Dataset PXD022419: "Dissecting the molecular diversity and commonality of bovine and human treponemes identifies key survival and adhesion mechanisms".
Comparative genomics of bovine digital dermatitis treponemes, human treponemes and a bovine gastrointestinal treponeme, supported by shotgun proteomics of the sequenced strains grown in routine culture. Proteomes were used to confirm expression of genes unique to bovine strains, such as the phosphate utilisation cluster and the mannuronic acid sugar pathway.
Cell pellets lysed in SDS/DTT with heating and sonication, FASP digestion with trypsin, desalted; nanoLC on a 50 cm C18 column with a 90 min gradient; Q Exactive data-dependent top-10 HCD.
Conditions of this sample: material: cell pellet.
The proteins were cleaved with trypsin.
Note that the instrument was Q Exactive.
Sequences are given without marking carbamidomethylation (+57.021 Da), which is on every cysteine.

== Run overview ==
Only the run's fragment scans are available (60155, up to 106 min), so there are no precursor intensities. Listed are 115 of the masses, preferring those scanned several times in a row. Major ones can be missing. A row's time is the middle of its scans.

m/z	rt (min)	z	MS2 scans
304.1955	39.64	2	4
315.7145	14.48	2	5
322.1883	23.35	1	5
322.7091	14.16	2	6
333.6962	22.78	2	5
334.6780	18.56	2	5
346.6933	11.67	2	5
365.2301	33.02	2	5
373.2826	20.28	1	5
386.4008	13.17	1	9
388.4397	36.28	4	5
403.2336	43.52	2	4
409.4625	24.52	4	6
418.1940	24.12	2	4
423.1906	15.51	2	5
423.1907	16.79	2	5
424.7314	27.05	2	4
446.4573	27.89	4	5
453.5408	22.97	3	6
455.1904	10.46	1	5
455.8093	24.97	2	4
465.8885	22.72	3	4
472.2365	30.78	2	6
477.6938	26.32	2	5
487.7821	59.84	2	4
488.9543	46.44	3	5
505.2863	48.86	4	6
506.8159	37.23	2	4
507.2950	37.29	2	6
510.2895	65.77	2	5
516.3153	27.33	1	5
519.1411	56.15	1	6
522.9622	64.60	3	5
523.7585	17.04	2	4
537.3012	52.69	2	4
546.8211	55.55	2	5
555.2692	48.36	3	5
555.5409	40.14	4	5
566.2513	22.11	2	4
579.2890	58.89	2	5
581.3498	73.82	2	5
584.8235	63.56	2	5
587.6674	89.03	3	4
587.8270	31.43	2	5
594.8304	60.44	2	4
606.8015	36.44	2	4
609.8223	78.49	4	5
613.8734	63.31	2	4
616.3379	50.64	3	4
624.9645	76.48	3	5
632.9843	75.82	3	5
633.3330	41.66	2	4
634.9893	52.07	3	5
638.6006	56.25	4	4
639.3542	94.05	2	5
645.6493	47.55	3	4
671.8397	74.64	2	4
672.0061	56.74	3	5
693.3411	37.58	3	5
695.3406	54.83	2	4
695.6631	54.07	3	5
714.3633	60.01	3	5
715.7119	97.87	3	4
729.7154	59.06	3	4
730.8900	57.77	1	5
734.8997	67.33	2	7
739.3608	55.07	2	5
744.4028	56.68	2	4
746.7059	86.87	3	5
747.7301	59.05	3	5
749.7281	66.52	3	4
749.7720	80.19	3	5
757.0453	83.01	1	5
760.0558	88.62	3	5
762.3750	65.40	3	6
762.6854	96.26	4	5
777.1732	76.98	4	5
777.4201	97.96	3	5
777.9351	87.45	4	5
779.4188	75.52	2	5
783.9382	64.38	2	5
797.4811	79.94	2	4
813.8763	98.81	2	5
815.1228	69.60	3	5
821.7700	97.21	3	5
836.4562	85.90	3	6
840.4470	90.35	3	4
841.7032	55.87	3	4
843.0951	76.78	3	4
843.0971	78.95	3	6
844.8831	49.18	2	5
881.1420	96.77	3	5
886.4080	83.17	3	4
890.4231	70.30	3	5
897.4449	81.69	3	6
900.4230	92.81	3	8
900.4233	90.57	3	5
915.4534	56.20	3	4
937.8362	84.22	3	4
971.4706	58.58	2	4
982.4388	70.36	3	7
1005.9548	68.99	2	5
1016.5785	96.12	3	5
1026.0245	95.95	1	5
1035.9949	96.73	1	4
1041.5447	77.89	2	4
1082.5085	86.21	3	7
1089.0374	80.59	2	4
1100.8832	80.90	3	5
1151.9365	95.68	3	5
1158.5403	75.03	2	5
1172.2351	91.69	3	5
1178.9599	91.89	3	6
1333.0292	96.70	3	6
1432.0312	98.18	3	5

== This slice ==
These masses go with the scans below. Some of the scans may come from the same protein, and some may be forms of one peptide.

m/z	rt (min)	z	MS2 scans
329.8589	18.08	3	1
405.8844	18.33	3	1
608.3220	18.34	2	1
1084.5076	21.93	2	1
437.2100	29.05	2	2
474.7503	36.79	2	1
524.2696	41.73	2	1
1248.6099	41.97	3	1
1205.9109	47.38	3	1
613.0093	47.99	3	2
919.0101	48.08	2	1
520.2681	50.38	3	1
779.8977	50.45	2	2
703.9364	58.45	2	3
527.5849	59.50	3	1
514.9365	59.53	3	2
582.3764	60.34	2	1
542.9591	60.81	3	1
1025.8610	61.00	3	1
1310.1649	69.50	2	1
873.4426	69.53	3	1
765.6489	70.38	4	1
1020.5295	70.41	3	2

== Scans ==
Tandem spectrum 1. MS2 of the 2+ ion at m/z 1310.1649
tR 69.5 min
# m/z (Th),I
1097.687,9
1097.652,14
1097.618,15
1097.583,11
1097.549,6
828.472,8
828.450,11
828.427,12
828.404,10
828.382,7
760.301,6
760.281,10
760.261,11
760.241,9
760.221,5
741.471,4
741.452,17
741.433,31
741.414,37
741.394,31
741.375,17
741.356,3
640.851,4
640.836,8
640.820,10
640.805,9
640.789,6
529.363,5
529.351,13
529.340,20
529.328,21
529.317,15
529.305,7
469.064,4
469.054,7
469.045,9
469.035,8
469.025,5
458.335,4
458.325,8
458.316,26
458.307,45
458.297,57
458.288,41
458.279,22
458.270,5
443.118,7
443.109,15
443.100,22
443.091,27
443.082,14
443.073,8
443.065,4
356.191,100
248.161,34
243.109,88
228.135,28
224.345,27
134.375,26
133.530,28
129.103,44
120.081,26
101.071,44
Rank 1: INQMFEGLGLGVEVTDSSPDAPITK isolated at M+1
Confidence: 90%
From: VpsA (A0A191VM26, Treponema phagedenis)
Marked peaks: immonium Q (101.071); immonium F (120.081); y1-H2O (129.103); b2 (228.135); y2 (248.161); b3 (356.191); y4 (458.297); y5 (529.340); y7 (741.414); y8 (828.450)

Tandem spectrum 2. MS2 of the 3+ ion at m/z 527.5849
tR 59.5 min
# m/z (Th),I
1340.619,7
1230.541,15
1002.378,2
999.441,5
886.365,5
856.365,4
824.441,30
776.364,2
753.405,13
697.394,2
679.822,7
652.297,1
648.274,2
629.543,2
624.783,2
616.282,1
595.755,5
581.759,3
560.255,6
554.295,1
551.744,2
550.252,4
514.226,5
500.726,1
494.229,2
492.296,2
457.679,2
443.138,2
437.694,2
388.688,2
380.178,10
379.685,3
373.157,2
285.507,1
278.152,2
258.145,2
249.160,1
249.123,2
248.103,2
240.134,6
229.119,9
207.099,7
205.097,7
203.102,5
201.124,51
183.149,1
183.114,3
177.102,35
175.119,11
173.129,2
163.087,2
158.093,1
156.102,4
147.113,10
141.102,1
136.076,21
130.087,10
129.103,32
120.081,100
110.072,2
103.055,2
Rank 1: unknown

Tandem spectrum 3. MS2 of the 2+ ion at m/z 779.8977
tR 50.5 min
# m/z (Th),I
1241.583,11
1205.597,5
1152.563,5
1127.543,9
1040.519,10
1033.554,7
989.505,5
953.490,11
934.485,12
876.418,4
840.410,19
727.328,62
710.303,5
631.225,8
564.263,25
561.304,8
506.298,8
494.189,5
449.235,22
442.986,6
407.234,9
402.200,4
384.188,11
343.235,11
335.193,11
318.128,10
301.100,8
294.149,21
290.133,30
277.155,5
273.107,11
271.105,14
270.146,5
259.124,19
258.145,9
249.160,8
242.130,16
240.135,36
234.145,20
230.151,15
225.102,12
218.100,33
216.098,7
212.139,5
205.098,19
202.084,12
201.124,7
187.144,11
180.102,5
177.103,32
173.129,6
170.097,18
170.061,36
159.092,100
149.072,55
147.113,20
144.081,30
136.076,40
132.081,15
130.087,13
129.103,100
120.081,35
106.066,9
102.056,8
Rank 1: GFEKVEDALYLM(ox)K
Confidence: 99%
From: NAD(P)-dependent alcohol dehydrogenase (adh, A0A0B7H1Q9, Treponema phagedenis)
Marked peaks: immonium E (102.056); immonium F (120.081); y1-H2O (129.103); y1-NH3 (130.087); immonium Y (136.076); y1 (147.113); a2 (177.103); b2 (205.098); y2-CH4SO (230.151); y2 (294.149); y3-CH4SO (343.235); y3 (407.234); y4-CH4SO (506.298); b5 (561.304); b8 (876.418); y8-CH4SO (934.485); b9 (989.505); y9-CH4SO (1033.554); b10 (1152.563)
Another precursor seems to contribute: WMNSSLIYDNTSK (2+, m/z 779.87): y2 (234.145); b2 (318.128); y3 (335.193); y4 (449.235); y5 (564.263); y6 (727.328); y7 (840.410)

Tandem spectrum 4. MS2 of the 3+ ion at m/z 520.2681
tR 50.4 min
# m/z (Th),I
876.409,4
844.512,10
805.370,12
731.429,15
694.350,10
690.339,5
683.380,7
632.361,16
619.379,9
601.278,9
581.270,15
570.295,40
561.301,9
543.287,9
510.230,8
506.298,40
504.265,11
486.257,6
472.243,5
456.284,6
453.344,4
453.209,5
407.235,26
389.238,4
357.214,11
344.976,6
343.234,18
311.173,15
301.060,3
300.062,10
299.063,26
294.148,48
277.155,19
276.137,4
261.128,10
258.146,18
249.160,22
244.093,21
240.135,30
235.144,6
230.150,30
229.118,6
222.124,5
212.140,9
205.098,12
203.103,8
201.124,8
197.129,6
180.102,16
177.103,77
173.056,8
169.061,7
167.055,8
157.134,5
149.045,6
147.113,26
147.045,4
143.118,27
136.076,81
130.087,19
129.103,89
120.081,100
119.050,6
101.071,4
Same neutral mass as scan 3, at another charge and at about the same time. Shared peaks include that scan's b2, b5, b8, y1, y2 and y3.
Rank 1: GFEKVEDALYLM(ox)K
Confidence: 99%
From: NAD(P)-dependent alcohol dehydrogenase (adh, A0A0B7H1Q9, Treponema phagedenis)
Marked peaks: immonium F (120.081); y1-H2O (129.103); y1-NH3 (130.087); immonium Y (136.076); y1 (147.113); a2 (177.103); internal VE-CO (201.124); b2 (205.098); internal VE (229.118); y2-CH4SO (230.150); internal EK-H2O (240.135); internal LY-CO (249.160); internal EK (258.146); internal LM(ox) (261.128); y2-H2O (276.137); internal LY (277.155); y2 (294.148); y3-CH4SO (343.234); internal EKV (357.214); y3 (407.235); internal KVED (472.243); internal EKVE (486.257); y4-CH4SO (506.298); b5-H2O (543.287); b5 (561.301); y4 (570.295); y5-CH4SO (619.379); y5 (683.380); b6 (690.339); b7 (805.370); b8 (876.409)

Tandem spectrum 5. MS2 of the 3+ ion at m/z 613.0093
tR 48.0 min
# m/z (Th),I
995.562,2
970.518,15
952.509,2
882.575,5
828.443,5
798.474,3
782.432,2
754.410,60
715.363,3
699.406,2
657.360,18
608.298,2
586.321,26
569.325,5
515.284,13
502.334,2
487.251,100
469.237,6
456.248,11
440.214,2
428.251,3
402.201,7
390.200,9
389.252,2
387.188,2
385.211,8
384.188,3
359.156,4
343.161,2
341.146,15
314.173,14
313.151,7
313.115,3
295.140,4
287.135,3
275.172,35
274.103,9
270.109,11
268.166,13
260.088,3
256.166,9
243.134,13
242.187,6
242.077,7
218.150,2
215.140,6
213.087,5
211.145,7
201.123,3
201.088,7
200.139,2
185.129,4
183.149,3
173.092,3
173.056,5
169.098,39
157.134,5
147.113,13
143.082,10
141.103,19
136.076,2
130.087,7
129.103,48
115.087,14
Rank 1: AALEALKTGDIPAVPDGAK
Confidence: 99%
From: VpsA (A0A191VM26, Treponema phagedenis)
Marked peaks: a2 (115.087); y1-H2O (129.103); y1-NH3 (130.087); internal PA-CO (141.103); b2 (143.082); y1 (147.113); internal AL-CO (157.134); internal PA (169.098); internal EA-CO (173.092); internal IP-CO (183.149); internal AL (185.129); y2-H2O (200.139); internal EA (201.088); y2-NH3 (201.123); internal IP (211.145); internal PD (213.087); internal LE-CO (215.140); y2 (218.150); internal LK (242.187); internal LE (243.134); b3 (256.166); internal PAV (268.166); internal PDG (270.109); internal TGD (274.103); y3 (275.172); internal ALE (314.173); internal PDGA (341.146); b4 (385.211); internal TGDI (387.188); y4 (390.200); internal KTGD (402.201); b9++ (428.251); b5 (456.248); y5-H2O (469.237); y5 (487.251); b6 (569.325); y6 (586.321); y7 (657.360); y8 (754.410); y16-H2O++ (782.432); b8 (798.474); b10-H2O (952.509); b10 (970.518)
Another precursor seems to contribute: DGSAVTANLQGPLIINKK (3+, m/z 613.68): b2 (173.056); b3 (260.088); y3 (389.252); y4 (502.334); y8 (882.575)

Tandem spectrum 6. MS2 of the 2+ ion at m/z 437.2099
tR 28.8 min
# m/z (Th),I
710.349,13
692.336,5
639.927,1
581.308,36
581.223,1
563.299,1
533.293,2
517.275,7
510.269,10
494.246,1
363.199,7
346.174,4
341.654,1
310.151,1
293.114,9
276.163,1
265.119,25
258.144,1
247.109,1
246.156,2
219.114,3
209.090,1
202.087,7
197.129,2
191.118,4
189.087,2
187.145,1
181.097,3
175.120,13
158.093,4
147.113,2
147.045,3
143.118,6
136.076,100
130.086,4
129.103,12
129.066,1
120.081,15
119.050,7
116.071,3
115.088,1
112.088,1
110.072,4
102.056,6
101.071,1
Rank 1: YEAFSTR
Confidence: 99%
From: Aldose 1-epimerase (mro, A0A0B7GTY7, Treponema phagedenis)
Marked peaks: immonium E (102.056); immonium R-NH3 (112.088); immonium F (120.081); immonium Y (136.076); y1-NH3 (158.093); y1 (175.120); internal ST (189.087); internal AF-CO (191.118); internal AF (219.114); a2 (265.119); b2 (293.114); y3-NH3 (346.174); y3 (363.199); y4 (510.269); y5-H2O (563.299); y5 (581.308); y6-H2O (692.336); y6 (710.349)

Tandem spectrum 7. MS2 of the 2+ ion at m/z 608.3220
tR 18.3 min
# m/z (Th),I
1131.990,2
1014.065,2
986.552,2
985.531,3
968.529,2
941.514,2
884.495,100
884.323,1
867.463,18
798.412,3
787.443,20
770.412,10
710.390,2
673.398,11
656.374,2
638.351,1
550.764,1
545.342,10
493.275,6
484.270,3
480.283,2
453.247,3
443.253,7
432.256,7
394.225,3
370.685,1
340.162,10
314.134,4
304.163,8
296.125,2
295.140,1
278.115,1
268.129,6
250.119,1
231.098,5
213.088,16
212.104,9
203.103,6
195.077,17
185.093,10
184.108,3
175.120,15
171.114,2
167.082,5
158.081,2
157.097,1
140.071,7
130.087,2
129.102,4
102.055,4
Rank 1: ETTPNQLKER
Confidence: 99%
From: VpsA (A0A191VM26, Treponema phagedenis)
Marked peaks: a1 (102.055); y1 (175.120); internal PN-CO (184.108); a2 (203.103); internal PN (212.104); b2-H2O (213.088); b2 (231.098); y2 (304.163); b3-H2O (314.134); internal PNQ (340.162); y6++ (394.225); y3 (432.256); internal PNQL (453.247); y8-H2O++ (484.270); y8++ (493.275); y4 (545.342); y5-NH3 (656.374); y5 (673.398); y6-NH3 (770.412); y6 (787.443); y7-NH3 (867.463); y7 (884.495); y8-NH3 (968.529); y8 (985.531)

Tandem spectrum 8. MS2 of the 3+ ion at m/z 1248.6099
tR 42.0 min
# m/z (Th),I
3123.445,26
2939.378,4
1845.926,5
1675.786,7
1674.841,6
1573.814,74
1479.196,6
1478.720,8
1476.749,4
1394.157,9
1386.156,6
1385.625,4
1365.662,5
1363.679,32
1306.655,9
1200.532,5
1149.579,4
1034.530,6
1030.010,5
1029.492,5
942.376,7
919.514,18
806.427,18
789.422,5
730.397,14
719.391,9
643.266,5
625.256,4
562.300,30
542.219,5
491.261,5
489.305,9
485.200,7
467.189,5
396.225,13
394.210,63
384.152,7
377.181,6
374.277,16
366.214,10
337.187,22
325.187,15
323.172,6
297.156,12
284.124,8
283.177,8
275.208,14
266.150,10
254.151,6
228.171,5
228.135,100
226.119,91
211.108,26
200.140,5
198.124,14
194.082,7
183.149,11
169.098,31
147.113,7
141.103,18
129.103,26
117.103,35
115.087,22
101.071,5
Rank 1: VQPAPQPAPAPGESGNTSPDGNTPLGGTNDLSTEDVKK
Confidence: 99%
From: VpsA (A0A191VM26, Treponema phagedenis)
Marked peaks: immonium Q (101.071); y1-H2O (129.103); internal PA-CO (141.103); y1 (147.113); internal PA (169.098); internal QP-CO (198.124); a2 (200.140); b2-NH3 (211.108); internal QP (226.119); b2 (228.135); internal VK (228.171); internal PAP (266.150); y2 (275.208); internal PGE (284.124); internal QPA (297.156); internal PQP (323.172); b3 (325.187); internal PAPA (337.187); y3 (374.277); internal PDGN (384.152); internal QPAP (394.210); b4 (396.225); internal PDGNT (485.200); y4 (489.305); internal PAPQP (491.261); internal PGESGN (542.219); internal PAPQPA (562.300); y6 (719.391); b8 (789.422); y7 (806.427); y8 (919.514); y20++ (1029.492); y9 (1034.530); y12 (1306.655); y13 (1363.679); y28-NH3++ (1385.625); y28++ (1394.157); y14 (1476.749); y15 (1573.814); y16 (1674.841); y18 (1845.926); y32 (3123.445)

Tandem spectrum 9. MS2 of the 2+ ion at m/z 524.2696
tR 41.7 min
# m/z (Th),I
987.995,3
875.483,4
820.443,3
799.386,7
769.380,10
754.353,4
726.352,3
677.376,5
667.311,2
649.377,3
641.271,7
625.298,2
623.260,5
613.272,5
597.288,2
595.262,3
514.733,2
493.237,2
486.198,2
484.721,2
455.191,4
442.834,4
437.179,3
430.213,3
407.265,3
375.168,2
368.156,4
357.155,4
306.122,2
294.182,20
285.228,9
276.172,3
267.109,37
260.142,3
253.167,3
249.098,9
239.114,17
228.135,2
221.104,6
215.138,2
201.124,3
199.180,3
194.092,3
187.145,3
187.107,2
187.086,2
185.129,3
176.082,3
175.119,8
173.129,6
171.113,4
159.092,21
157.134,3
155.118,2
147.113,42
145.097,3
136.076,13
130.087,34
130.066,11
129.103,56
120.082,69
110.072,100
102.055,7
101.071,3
Rank 1: HETSWLFK
Confidence: 99%
From: Aldose 1-epimerase (mro, A0A0B7GTY7, Treponema phagedenis)
Marked peaks: immonium E (102.055); immonium H (110.072); immonium F (120.082); y1-H2O (129.103); y1-NH3 (130.087); y1 (147.113); immonium W (159.092); a2 (239.114); b2-H2O (249.098); b2 (267.109); y2-H2O (276.172); y2 (294.182); internal TSW-H2O (357.155); b3 (368.156); internal TSW (375.168); y3 (407.265); b4-H2O (437.179); b4 (455.191); a5 (613.272); b5-H2O (623.260); b5 (641.271); b6 (754.353)

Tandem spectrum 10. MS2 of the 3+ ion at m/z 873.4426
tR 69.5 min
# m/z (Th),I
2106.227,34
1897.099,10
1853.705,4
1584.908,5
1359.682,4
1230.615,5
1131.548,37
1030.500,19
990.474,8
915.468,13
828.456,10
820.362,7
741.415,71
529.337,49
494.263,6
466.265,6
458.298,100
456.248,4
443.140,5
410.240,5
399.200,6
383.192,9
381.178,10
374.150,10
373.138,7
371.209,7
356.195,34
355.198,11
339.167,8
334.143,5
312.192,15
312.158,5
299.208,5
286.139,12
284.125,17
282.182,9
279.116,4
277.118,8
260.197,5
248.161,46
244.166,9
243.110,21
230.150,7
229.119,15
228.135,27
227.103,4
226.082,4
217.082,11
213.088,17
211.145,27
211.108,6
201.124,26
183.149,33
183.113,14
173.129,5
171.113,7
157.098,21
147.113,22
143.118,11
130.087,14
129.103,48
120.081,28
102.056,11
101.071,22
Rank 1: INQMFEGLGLGVEVTDSSPDAPITK
Confidence: 99%
From: VpsA (A0A191VM26, Treponema phagedenis)
Marked peaks: immonium Q (101.071); immonium E (102.056); immonium F (120.081); y1-H2O (129.103); y1-NH3 (130.087); internal GL-CO (143.118); y1 (147.113); internal GV (157.098); internal GL (171.113); internal VT-CO (173.129); internal VT-H2O (183.113); internal PI-CO (183.149); internal VT (201.124); b2-NH3 (211.108); internal PI (211.145); internal PD (213.088); internal TD (217.082); b2 (228.135); internal VE (229.119); y2-H2O (230.150); internal NQ (243.110); y2 (248.161); internal FE (277.118); internal MF (279.116); internal API (282.182); internal PDA (284.125); internal GVE (286.139); internal PIT (312.192); internal FEG (334.143); b3-NH3 (339.167); b3 (356.195); y7++ (371.209); internal NQM (374.150); internal PDAP (381.178); y4 (458.298); internal PDAPI (494.263); y5 (529.337); y7 (741.415); b7 (820.362); y8 (828.456); y9 (915.468); b9 (990.474); y10 (1030.500); y11 (1131.548); y12 (1230.615); y13 (1359.682)

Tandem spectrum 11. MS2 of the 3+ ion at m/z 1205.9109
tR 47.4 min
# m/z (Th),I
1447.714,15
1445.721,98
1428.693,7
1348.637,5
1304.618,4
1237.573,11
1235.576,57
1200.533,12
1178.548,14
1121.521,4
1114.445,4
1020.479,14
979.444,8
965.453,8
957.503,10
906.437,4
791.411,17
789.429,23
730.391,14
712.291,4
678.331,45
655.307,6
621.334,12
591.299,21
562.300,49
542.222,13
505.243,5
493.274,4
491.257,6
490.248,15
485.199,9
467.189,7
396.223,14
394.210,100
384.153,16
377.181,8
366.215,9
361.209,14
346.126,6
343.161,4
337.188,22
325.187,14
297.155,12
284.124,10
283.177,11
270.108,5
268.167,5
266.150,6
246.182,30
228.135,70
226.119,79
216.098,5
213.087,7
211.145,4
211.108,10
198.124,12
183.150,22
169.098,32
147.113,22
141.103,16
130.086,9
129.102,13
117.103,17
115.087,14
Relative to scan 8, the neutral mass is about 128.10 Da lighter. Recurring here: scan 8's b2, b3, b4, b8 and y1. Moved by the same mass: scan 8's y3 to 246.182 (y2 here), y4 to 361.209 (y3 here), y6 to 591.299 (y5 here), y7 to 678.331 (y6 here), y8 to 791.411 (y7 here).
Rank 1: VQPAPQPAPAPGESGNTSPDGNTPLGGTNDLSTEDVK
Confidence: 99%
From: VpsA (A0A191VM26, Treponema phagedenis)
Marked peaks: y1-H2O (129.102); y1-NH3 (130.086); internal PA-CO (141.103); y1 (147.113); internal PA (169.098); internal PL-CO (183.150); internal QP-CO (198.124); b2-NH3 (211.108); internal PL (211.145); internal PD (213.087); internal NT (216.098); internal QP (226.119); b2 (228.135); y2 (246.182); internal PAP (266.150); internal PLG (268.167); internal PDG (270.108); internal PGE (284.124); internal QPA (297.155); b3 (325.187); internal PAPA (337.188); internal NDL (343.161); internal TED (346.126); y3 (361.209); internal PDGN (384.153); internal QPAP (394.210); b4 (396.223); internal PDGNT (485.199); y4 (490.248); internal PAPQP (491.257); b5 (493.274); internal PGESGN (542.222); internal PAPQPA (562.300); y5 (591.299); b6 (621.334); y6 (678.331); b8 (789.429); y7 (791.411); y8 (906.437); b10 (957.503); y19++ (965.453); y9 (1020.479); y10 (1121.521); y11 (1178.548); y12 (1235.576); y13 (1348.637); y14-NH3 (1428.693); y14 (1445.721)

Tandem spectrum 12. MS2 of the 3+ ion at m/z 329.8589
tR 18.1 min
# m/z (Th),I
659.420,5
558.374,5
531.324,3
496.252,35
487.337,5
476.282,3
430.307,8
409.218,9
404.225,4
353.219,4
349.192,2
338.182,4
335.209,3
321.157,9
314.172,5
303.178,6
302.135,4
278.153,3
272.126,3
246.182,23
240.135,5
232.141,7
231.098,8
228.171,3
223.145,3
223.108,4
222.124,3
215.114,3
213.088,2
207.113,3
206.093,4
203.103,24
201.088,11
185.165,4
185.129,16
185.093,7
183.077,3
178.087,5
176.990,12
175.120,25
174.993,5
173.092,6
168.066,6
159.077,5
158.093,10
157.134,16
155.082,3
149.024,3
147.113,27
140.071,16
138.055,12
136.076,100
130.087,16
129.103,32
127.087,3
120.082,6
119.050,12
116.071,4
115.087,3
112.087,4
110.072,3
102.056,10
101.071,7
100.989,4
Rank 1: QKLVDTAGR
Confidence: 40%
Other candidates: KDEQALKR (25%)
Another sequence also explains some of the peaks.
Marked peaks, assuming the first: a1 (101.071); immonium R-NH3 (112.087); y1-NH3 (158.093); y1 (175.120); y2-NH3 (215.114); y2 (232.141); b2-NH3 (240.135); y3 (303.178); b3-NH3 (353.219); y4 (404.225)

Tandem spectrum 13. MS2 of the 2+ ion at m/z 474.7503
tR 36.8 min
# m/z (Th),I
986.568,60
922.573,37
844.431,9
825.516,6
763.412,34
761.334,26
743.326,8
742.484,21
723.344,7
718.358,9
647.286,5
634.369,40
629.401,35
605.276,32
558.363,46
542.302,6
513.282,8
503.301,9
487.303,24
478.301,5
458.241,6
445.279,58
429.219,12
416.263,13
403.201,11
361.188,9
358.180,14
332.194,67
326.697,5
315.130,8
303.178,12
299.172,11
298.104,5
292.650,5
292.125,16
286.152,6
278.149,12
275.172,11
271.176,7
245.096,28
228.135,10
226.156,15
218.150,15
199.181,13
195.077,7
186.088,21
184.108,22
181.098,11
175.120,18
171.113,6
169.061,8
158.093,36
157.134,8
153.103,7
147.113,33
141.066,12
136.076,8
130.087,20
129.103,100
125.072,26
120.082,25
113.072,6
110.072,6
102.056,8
Rank 1: NAEFALGAR
Confidence: 99%
From: Aldose 1-epimerase (mro, A0A0B7GTY7, Treponema phagedenis)
Marked peaks: immonium E (102.056); immonium F (120.082); a2 (158.093); b2-NH3 (169.061); y1 (175.120); b2 (186.088); y3-NH3 (286.152); b3-NH3 (298.104); y3 (303.178); b3 (315.130); y4 (416.263); y5 (487.303); y6 (634.369); y7 (763.412)
Another precursor seems to contribute: NPPKPM(ox)IAIIGGAK (3+, m/z 474.94): y1 (147.113); y2 (218.150); y3 (275.172); y4 (332.194); y5 (445.279); y6 (558.363); y7 (629.401); y8 (742.484); y10 (986.568)

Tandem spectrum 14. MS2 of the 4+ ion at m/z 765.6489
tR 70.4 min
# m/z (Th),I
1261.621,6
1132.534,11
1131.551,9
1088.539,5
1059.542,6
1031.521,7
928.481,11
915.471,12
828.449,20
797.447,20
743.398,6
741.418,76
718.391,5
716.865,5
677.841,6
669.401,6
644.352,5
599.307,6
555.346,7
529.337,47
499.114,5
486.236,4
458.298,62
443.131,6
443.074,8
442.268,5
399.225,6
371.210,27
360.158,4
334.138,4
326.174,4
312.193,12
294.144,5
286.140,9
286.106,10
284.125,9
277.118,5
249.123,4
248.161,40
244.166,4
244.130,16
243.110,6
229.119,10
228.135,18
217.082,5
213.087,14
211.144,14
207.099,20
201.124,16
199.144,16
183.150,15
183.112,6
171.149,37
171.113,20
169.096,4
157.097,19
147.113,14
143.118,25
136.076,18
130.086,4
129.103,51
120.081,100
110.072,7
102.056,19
Against scan 10, this peptide measures about 441.26 Da heavier. Shared peaks include scan 10's y2, y4, y5, y7, y7++, y8, y9 and y11. Moved by the same mass: scan 10's b2 to 669.401 (b6 here), b3 to 797.447 (b7 here), b7 to 1261.621 (b11 here).
Rank 1: VVDKINQMFEGLGLGVEVTDSSPDAPITK
Confidence: 99%
From: VpsA (A0A191VM26, Treponema phagedenis)
Marked peaks: immonium E (102.056); immonium F (120.081); y1-H2O (129.103); y1-NH3 (130.086); internal GL-CO (143.118); y1 (147.113); internal GV (157.097); internal AP (169.096); internal GL (171.113); a2 (171.149); internal VT-H2O (183.112); internal PI-CO (183.150); b2 (199.144); internal VT (201.124); internal PI (211.144); internal PD (213.087); internal TD (217.082); internal IN (228.135); internal VE (229.119); internal NQ (243.110); internal DK (244.130); y2 (248.161); internal FE-CO (249.123); internal FE (277.118); internal PDA (284.125); internal GVE (286.140); internal PIT (312.193); internal FEG (334.138); y7++ (371.210); b7++ (399.225); b4 (442.268); y4 (458.298); y5 (529.337); b5 (555.346); y6 (644.352); b6 (669.401); y7 (741.418); b7 (797.447); y8 (828.449); y9 (915.471); b8 (928.481); y11 (1131.551); b11 (1261.621)

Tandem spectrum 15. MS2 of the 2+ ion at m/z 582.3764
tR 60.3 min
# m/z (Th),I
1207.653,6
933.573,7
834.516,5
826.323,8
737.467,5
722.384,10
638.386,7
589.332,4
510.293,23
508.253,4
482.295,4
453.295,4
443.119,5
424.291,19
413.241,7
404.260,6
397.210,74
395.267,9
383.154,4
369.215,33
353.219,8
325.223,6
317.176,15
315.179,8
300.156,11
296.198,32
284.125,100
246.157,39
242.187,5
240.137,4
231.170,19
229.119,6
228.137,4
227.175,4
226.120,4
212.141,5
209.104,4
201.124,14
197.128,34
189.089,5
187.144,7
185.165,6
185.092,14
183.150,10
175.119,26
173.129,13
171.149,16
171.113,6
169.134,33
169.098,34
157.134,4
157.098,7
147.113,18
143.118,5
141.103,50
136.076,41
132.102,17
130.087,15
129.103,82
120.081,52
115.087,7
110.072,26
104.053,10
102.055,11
Rank 1: PADLIKPVVVI
Confidence: 99%
From: NAD(P)-dependent alcohol dehydrogenase (adh, A0A0B7H1Q9, Treponema phagedenis)
Marked peaks: y1 (132.102); a2 (141.103); b2 (169.098); y2 (231.170); b3 (284.125); internal PVV (296.198); internal ADL (300.156); internal KPV (325.223); a4 (369.215); internal PVVV (395.267); b4 (397.210); internal ADLI (413.241); internal KPVV (424.291); a5 (482.295); b5 (510.293); b6 (638.386); b8 (834.516); b9 (933.573)

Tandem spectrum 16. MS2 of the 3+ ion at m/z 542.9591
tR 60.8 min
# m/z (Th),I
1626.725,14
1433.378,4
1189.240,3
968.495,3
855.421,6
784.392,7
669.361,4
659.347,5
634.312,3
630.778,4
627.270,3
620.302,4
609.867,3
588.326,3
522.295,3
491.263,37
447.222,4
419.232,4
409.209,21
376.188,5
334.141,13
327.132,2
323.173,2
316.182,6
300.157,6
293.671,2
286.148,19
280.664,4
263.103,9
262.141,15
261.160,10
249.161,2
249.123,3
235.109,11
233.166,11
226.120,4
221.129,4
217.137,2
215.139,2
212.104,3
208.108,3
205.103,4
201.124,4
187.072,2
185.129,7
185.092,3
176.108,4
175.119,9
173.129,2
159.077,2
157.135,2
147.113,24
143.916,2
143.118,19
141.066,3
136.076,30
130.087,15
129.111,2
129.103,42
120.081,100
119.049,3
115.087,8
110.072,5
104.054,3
Rank 1: FTKNPALADFLFDK
Confidence: 99%
From: VpsA (A0A191VM26, Treponema phagedenis)
Marked peaks: immonium F (120.081); y1-H2O (129.103); y1-NH3 (130.087); y1 (147.113); internal AL-CO (157.135); internal AD-CO (159.077); internal AL (185.129); internal AD (187.072); internal NP (212.104); a2 (221.129); internal FL-CO (233.166); internal DF-CO (235.109); b2 (249.123); internal FL (261.160); y2 (262.141); internal DF (263.103); b5-NH3++ (286.148); internal LAD (300.157); internal ADF (334.141); internal DFL (376.188); y3 (409.209); internal LADF (447.222); b4 (491.263); y4 (522.295); b6 (659.347); y5 (669.361); y6 (784.392); y7 (855.421); y8 (968.495)

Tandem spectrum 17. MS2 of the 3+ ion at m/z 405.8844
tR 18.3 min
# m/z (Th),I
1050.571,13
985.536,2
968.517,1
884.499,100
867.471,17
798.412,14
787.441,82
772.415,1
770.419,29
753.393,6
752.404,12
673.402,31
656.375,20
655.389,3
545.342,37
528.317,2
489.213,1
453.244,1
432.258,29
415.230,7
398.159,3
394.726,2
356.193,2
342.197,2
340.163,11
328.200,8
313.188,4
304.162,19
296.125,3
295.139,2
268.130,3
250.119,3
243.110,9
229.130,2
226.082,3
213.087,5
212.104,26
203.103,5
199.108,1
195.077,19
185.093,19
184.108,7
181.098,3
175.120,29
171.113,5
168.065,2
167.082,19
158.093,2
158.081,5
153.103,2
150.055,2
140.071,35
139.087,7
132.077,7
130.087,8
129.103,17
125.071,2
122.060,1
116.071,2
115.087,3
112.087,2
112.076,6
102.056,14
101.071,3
The same neutral mass as scan 7, in a different charge state and at about the same time. The peaks in common include that scan's y1, y2, y3, y4, y5, y6 and y7.
Rank 1: ETTPNQLKER
Confidence: 99%
From: VpsA (A0A191VM26, Treponema phagedenis)
Marked peaks: immonium Q (101.071); a1 (102.056); immonium R-NH3 (112.087); y1-NH3 (158.093); internal TP-CO (171.113); y1 (175.120); internal TP-H2O (181.098); internal PN-CO (184.108); internal TP (199.108); a2 (203.103); internal PN (212.104); b2-H2O (213.087); internal NQ (243.110); y2 (304.162); y5-H2O++ (328.200); internal PNQ (340.163); internal NQL (356.193); y3-NH3 (415.230); y3 (432.258); internal PNQL (453.244); y4-NH3 (528.317); y4 (545.342); y5-H2O (655.389); y5-NH3 (656.375); y5 (673.402); y6-NH3 (770.419); y6 (787.441); y7-NH3 (867.471); y7 (884.499); y8-NH3 (968.517)

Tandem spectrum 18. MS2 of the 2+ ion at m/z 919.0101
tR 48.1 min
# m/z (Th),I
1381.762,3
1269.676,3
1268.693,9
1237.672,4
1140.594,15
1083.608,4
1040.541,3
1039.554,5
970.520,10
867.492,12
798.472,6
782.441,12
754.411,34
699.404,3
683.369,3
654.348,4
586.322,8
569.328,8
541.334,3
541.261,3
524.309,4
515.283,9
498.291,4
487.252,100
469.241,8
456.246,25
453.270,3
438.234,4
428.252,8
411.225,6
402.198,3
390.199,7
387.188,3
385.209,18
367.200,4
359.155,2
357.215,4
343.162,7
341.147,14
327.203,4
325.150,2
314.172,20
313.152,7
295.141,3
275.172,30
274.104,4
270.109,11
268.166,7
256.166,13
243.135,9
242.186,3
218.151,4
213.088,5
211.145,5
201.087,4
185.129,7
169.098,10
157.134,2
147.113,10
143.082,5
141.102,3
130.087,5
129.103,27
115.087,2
The same neutral mass as scan 5, at another charge and at about the same time. The peaks in common include that scan's b10, y1, y2, y3, y4, y5, y6 and y8.
Rank 1: AALEALKTGDIPAVPDGAK
Confidence: 99%
From: VpsA (A0A191VM26, Treponema phagedenis)
Marked peaks: a2 (115.087); y1-H2O (129.103); y1-NH3 (130.087); internal PA-CO (141.102); b2 (143.082); y1 (147.113); internal AL-CO (157.134); internal PA (169.098); internal AL (185.129); internal EA (201.087); internal IP (211.145); internal PD (213.088); y2 (218.151); internal LK (242.186); internal LE (243.135); b3 (256.166); internal PAV (268.166); internal PDG (270.109); internal TGD (274.104); y3 (275.172); internal ALE (314.172); internal PDGA (341.147); a4 (357.215); b4-H2O (367.200); b4 (385.209); internal TGDI (387.188); y4 (390.199); internal KTGD (402.198); b9++ (428.252); b5-H2O (438.234); b5 (456.246); y5-H2O (469.241); y5 (487.252); a6 (541.334); b6 (569.328); y6 (586.322); y8 (754.411); b8 (798.472); y9 (867.492); b10 (970.520); y11 (1039.554); b11 (1083.608); y12 (1140.594); y13 (1268.693); y14 (1381.762)

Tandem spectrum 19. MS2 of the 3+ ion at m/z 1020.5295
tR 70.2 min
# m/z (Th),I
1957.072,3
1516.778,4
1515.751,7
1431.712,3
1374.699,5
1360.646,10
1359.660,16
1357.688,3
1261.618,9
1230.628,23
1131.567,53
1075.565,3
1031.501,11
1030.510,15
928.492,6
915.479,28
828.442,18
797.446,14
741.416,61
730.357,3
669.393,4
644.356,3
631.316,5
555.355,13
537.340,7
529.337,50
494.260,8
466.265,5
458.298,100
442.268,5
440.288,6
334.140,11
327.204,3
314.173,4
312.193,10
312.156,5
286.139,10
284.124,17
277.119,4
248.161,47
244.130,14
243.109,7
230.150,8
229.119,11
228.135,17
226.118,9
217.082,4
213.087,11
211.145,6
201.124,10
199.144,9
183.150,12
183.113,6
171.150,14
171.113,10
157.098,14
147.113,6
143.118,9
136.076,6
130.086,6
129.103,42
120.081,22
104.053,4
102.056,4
The same neutral mass as scan 14, in a different charge state and at about the same time. Recurring here: that scan's y2, y4, y5, y6, y7, y8, y9 and y11.
Rank 1: VVDKINQMFEGLGLGVEVTDSSPDAPITK
Confidence: 99%
From: VpsA (A0A191VM26, Treponema phagedenis)
Marked peaks: immonium E (102.056); immonium M (104.053); immonium F (120.081); y1-H2O (129.103); y1-NH3 (130.086); internal GL-CO (143.118); y1 (147.113); internal GV (157.098); internal GL (171.113); a2 (171.150); internal VT-H2O (183.113); internal PI-CO (183.150); b2 (199.144); internal VT (201.124); internal PI (211.145); internal PD (213.087); internal TD (217.082); internal IN (228.135); internal VE (229.119); y2-H2O (230.150); internal NQ (243.109); internal DK (244.130); y2 (248.161); internal FE (277.119); internal PDA (284.124); internal GVE (286.139); internal PIT (312.193); b3 (314.173); internal GLGV (327.204); internal FEG (334.140); y4-H2O (440.288); b4 (442.268); y4 (458.298); internal PDAPI (494.260); y5 (529.337); b5-H2O (537.340); b5 (555.355); b11++ (631.316); y6 (644.356); b6 (669.393); y7 (741.416); b7 (797.446); y8 (828.442); y9 (915.479); b8 (928.492); y10 (1030.510); b9 (1075.565); y11 (1131.567); y12 (1230.628); b11 (1261.618); b12-NH3 (1357.688); y13 (1359.660); b12 (1374.699); b13 (1431.712); y15 (1515.751)

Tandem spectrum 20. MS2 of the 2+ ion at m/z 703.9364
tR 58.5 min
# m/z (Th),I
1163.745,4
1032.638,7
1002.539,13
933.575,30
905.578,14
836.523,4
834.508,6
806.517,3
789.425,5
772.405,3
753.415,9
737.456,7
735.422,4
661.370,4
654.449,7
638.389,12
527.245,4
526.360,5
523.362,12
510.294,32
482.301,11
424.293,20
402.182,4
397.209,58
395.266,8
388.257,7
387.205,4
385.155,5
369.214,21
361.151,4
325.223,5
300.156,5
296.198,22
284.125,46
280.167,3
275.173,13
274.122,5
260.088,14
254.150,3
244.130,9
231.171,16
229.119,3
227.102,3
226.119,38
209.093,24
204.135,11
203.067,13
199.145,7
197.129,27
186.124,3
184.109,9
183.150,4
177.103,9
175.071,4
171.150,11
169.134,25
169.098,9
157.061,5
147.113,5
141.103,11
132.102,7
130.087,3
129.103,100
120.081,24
Relative to scan 15, this peptide measures about 243.12 Da heavier. Shared peaks include that scan's y1 and y2. Moved by the same mass: that scan's b3 to 527.245 (b5 here), b5 to 753.415 (b7 here).
Rank 1: DKPADLIKPVVVI
Confidence: 90%
From: NAD(P)-dependent alcohol dehydrogenase (adh, A0A0B7H1Q9, Treponema phagedenis)
Marked peaks: y1 (132.102); b2-H2O (226.119); b2-NH3 (227.102); y2 (231.171); b2 (244.130); y5 (526.360); b5 (527.245); b12++ (638.389); y6 (654.449); b7 (753.415); y11 (1163.745)
Another precursor seems to contribute: SDGFGGVQCLLAGK (2+, m/z 704.85): y1 (147.113); b2 (203.067); y2 (204.135); b3 (260.088); y3 (275.173); y4 (388.257); y6 (661.370); y7 (789.425); y10 (1002.539)

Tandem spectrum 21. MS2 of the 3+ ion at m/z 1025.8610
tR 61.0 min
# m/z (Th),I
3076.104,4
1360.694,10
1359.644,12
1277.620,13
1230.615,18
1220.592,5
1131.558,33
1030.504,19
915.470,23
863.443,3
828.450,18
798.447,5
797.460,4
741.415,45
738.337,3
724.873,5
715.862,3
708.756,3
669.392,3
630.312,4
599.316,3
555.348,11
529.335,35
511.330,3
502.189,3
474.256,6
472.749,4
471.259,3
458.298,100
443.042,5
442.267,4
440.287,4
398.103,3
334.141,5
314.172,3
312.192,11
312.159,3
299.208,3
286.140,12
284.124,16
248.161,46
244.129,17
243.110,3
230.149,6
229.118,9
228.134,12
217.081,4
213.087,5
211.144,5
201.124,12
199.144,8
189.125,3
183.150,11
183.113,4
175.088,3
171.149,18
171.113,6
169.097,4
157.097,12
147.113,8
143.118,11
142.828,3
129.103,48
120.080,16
Against scan 19, this peptide measures about 15.99 Da heavier. Recurring here: that scan's y4, y5, y7, y8, y9, y10, y11 and y12. Shifted by that mass: that scan's b11 to 1277.620.
Rank 1: VVDKINQM(ox)FEGLGLGVEVTDSSPDAPITK
Confidence: 99%
From: VpsA (A0A191VM26, Treponema phagedenis)
Marked peaks: immonium F (120.080); y1-H2O (129.103); internal GL-CO (143.118); y1 (147.113); internal GV (157.097); internal AP (169.097); internal GL (171.113); a2 (171.149); internal VT-H2O (183.113); internal PI-CO (183.150); b2 (199.144); internal VT (201.124); internal PI (211.144); internal PD (213.087); internal TD (217.081); internal IN (228.134); internal VE (229.118); y2-H2O (230.149); internal NQ (243.110); internal DK (244.129); y2 (248.161); internal PDA (284.124); internal GVE (286.140); internal PIT (312.192); b3 (314.172); internal FEG (334.141); y4-H2O (440.287); b4 (442.267); y4 (458.298); internal DKIN (471.259); b8++ (472.749); y5-H2O (511.330); y5 (529.335); b5 (555.348); b11-H2O++ (630.312); b6 (669.392); b13-NH3++ (715.862); y7 (741.415); b7 (797.460); y8 (828.450); y9 (915.470); y10 (1030.504); y11 (1131.558); b10 (1220.592); y12 (1230.615); b11 (1277.620)

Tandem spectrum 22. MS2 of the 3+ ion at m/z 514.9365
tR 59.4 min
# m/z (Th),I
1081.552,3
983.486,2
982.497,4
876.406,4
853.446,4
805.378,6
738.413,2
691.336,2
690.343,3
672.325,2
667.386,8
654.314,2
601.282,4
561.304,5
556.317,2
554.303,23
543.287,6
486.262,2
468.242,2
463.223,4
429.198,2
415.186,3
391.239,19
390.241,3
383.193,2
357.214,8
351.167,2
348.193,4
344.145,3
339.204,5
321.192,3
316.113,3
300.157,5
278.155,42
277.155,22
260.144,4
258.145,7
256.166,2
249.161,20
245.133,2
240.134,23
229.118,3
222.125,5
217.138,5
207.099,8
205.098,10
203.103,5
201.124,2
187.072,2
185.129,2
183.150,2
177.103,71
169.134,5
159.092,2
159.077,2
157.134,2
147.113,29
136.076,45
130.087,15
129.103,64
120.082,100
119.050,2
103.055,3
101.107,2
Relative to scan 3, the neutral mass is about 15.99 Da lighter. Shared peaks include scan 3's b2, b5, b8 and y1. Shifted by that mass: scan 3's y2 to 278.155, y3 to 391.239.
Rank 1: GFEKVEDALYLMK
Confidence: 99%
From: NAD(P)-dependent alcohol dehydrogenase (adh, A0A0B7H1Q9, Treponema phagedenis)
Marked peaks: immonium K (101.107); immonium F (120.082); y1-H2O (129.103); y1-NH3 (130.087); immonium Y (136.076); y1 (147.113); internal AL-CO (157.134); internal DA-CO (159.077); a2 (177.103); internal AL (185.129); internal DA (187.072); internal VE-CO (201.124); b2 (205.098); internal LM-CO (217.138); internal VE (229.118); internal EK-H2O (240.134); internal LM (245.133); internal LY-CO (249.161); internal EK (258.145); y2-H2O (260.144); internal LY (277.155); y2 (278.155); internal DAL (300.157); internal EDA (316.113); internal EKV-H2O (339.204); internal VED (344.145); internal ALY (348.193); internal EKV (357.214); internal LYL (390.241); y3 (391.239); internal VEDA (415.186); internal EDAL (429.198); internal DALY (463.223); b5-H2O (543.287); y4 (554.303); b5 (561.304); y5 (667.386); b6-H2O (672.325); b6 (690.343); y6 (738.413); b7 (805.378); y7 (853.446); b8 (876.406); y8 (982.497); y9 (1081.552)

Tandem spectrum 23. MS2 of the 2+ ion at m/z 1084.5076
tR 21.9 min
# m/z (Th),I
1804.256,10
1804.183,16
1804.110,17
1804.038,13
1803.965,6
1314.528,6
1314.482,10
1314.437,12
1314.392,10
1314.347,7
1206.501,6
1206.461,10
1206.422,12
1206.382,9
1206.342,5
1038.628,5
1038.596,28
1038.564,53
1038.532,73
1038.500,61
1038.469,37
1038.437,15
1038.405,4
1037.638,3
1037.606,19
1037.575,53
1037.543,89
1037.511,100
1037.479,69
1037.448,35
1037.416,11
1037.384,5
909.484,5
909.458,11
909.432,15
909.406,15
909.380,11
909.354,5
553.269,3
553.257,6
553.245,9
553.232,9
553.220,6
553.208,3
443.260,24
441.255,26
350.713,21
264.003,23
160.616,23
Rank 1: no reliable match

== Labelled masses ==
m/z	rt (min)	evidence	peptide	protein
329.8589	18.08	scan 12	QKLVDTAGR (only a guess)	-
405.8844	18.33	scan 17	ETTPNQLKER	VpsA (A0A191VM26)
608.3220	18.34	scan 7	ETTPNQLKER	VpsA (A0A191VM26)
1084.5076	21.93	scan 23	unknown	-
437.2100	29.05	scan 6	YEAFSTR	mro
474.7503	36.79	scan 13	NAEFALGAR	mro
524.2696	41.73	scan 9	HETSWLFK	mro
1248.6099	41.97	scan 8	VQPAPQPAPAPGESGNTSPDGNTPLGGTNDLSTEDVKK	VpsA (A0A191VM26)
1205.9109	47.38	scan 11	VQPAPQPAPAPGESGNTSPDGNTPLGGTNDLSTEDVK	VpsA (A0A191VM26)
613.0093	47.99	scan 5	AALEALKTGDIPAVPDGAK	VpsA (A0A191VM26)
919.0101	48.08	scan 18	AALEALKTGDIPAVPDGAK	VpsA (A0A191VM26)
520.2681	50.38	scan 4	GFEKVEDALYLM(ox)K	adh
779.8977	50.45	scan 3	GFEKVEDALYLM(ox)K	adh
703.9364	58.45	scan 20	DKPADLIKPVVVI	adh
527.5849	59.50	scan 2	unknown	-
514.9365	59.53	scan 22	GFEKVEDALYLMK	adh
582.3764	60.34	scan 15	PADLIKPVVVI	adh
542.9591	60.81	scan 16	FTKNPALADFLFDK	VpsA (A0A191VM26)
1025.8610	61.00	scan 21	VVDKINQM(ox)FEGLGLGVEVTDSSPDAPITK	VpsA (A0A191VM26)
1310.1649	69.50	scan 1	INQMFEGLGLGVEVTDSSPDAPITK isolated at M+1	VpsA (A0A191VM26)
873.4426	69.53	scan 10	INQMFEGLGLGVEVTDSSPDAPITK	VpsA (A0A191VM26)
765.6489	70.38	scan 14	VVDKINQMFEGLGLGVEVTDSSPDAPITK	VpsA (A0A191VM26)
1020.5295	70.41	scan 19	VVDKINQMFEGLGLGVEVTDSSPDAPITK	VpsA (A0A191VM26)

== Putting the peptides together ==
- Scans 1, 5, 7, 8, 10, 11, 14, 16, 17, 18, 19 and 21: 7 peptides of VpsA (A0A191VM26, Treponema phagedenis). These scans cover residues 37-113, 116-129 and 133-151 of its 215 residues.
- Scans 3, 4, 15, 20 and 22: 3 peptides of NAD(P)-dependent alcohol dehydrogenase (adh, A0A0B7H1Q9, Treponema phagedenis). These scans cover residues 326-351 of its 351 residues.
- Scans 6, 9 and 13: 3 peptides of Aldose 1-epimerase (mro, A0A0B7GTY7, Treponema phagedenis). These scans cover residues 83-91, 165-171 and 343-350 of its 351 residues.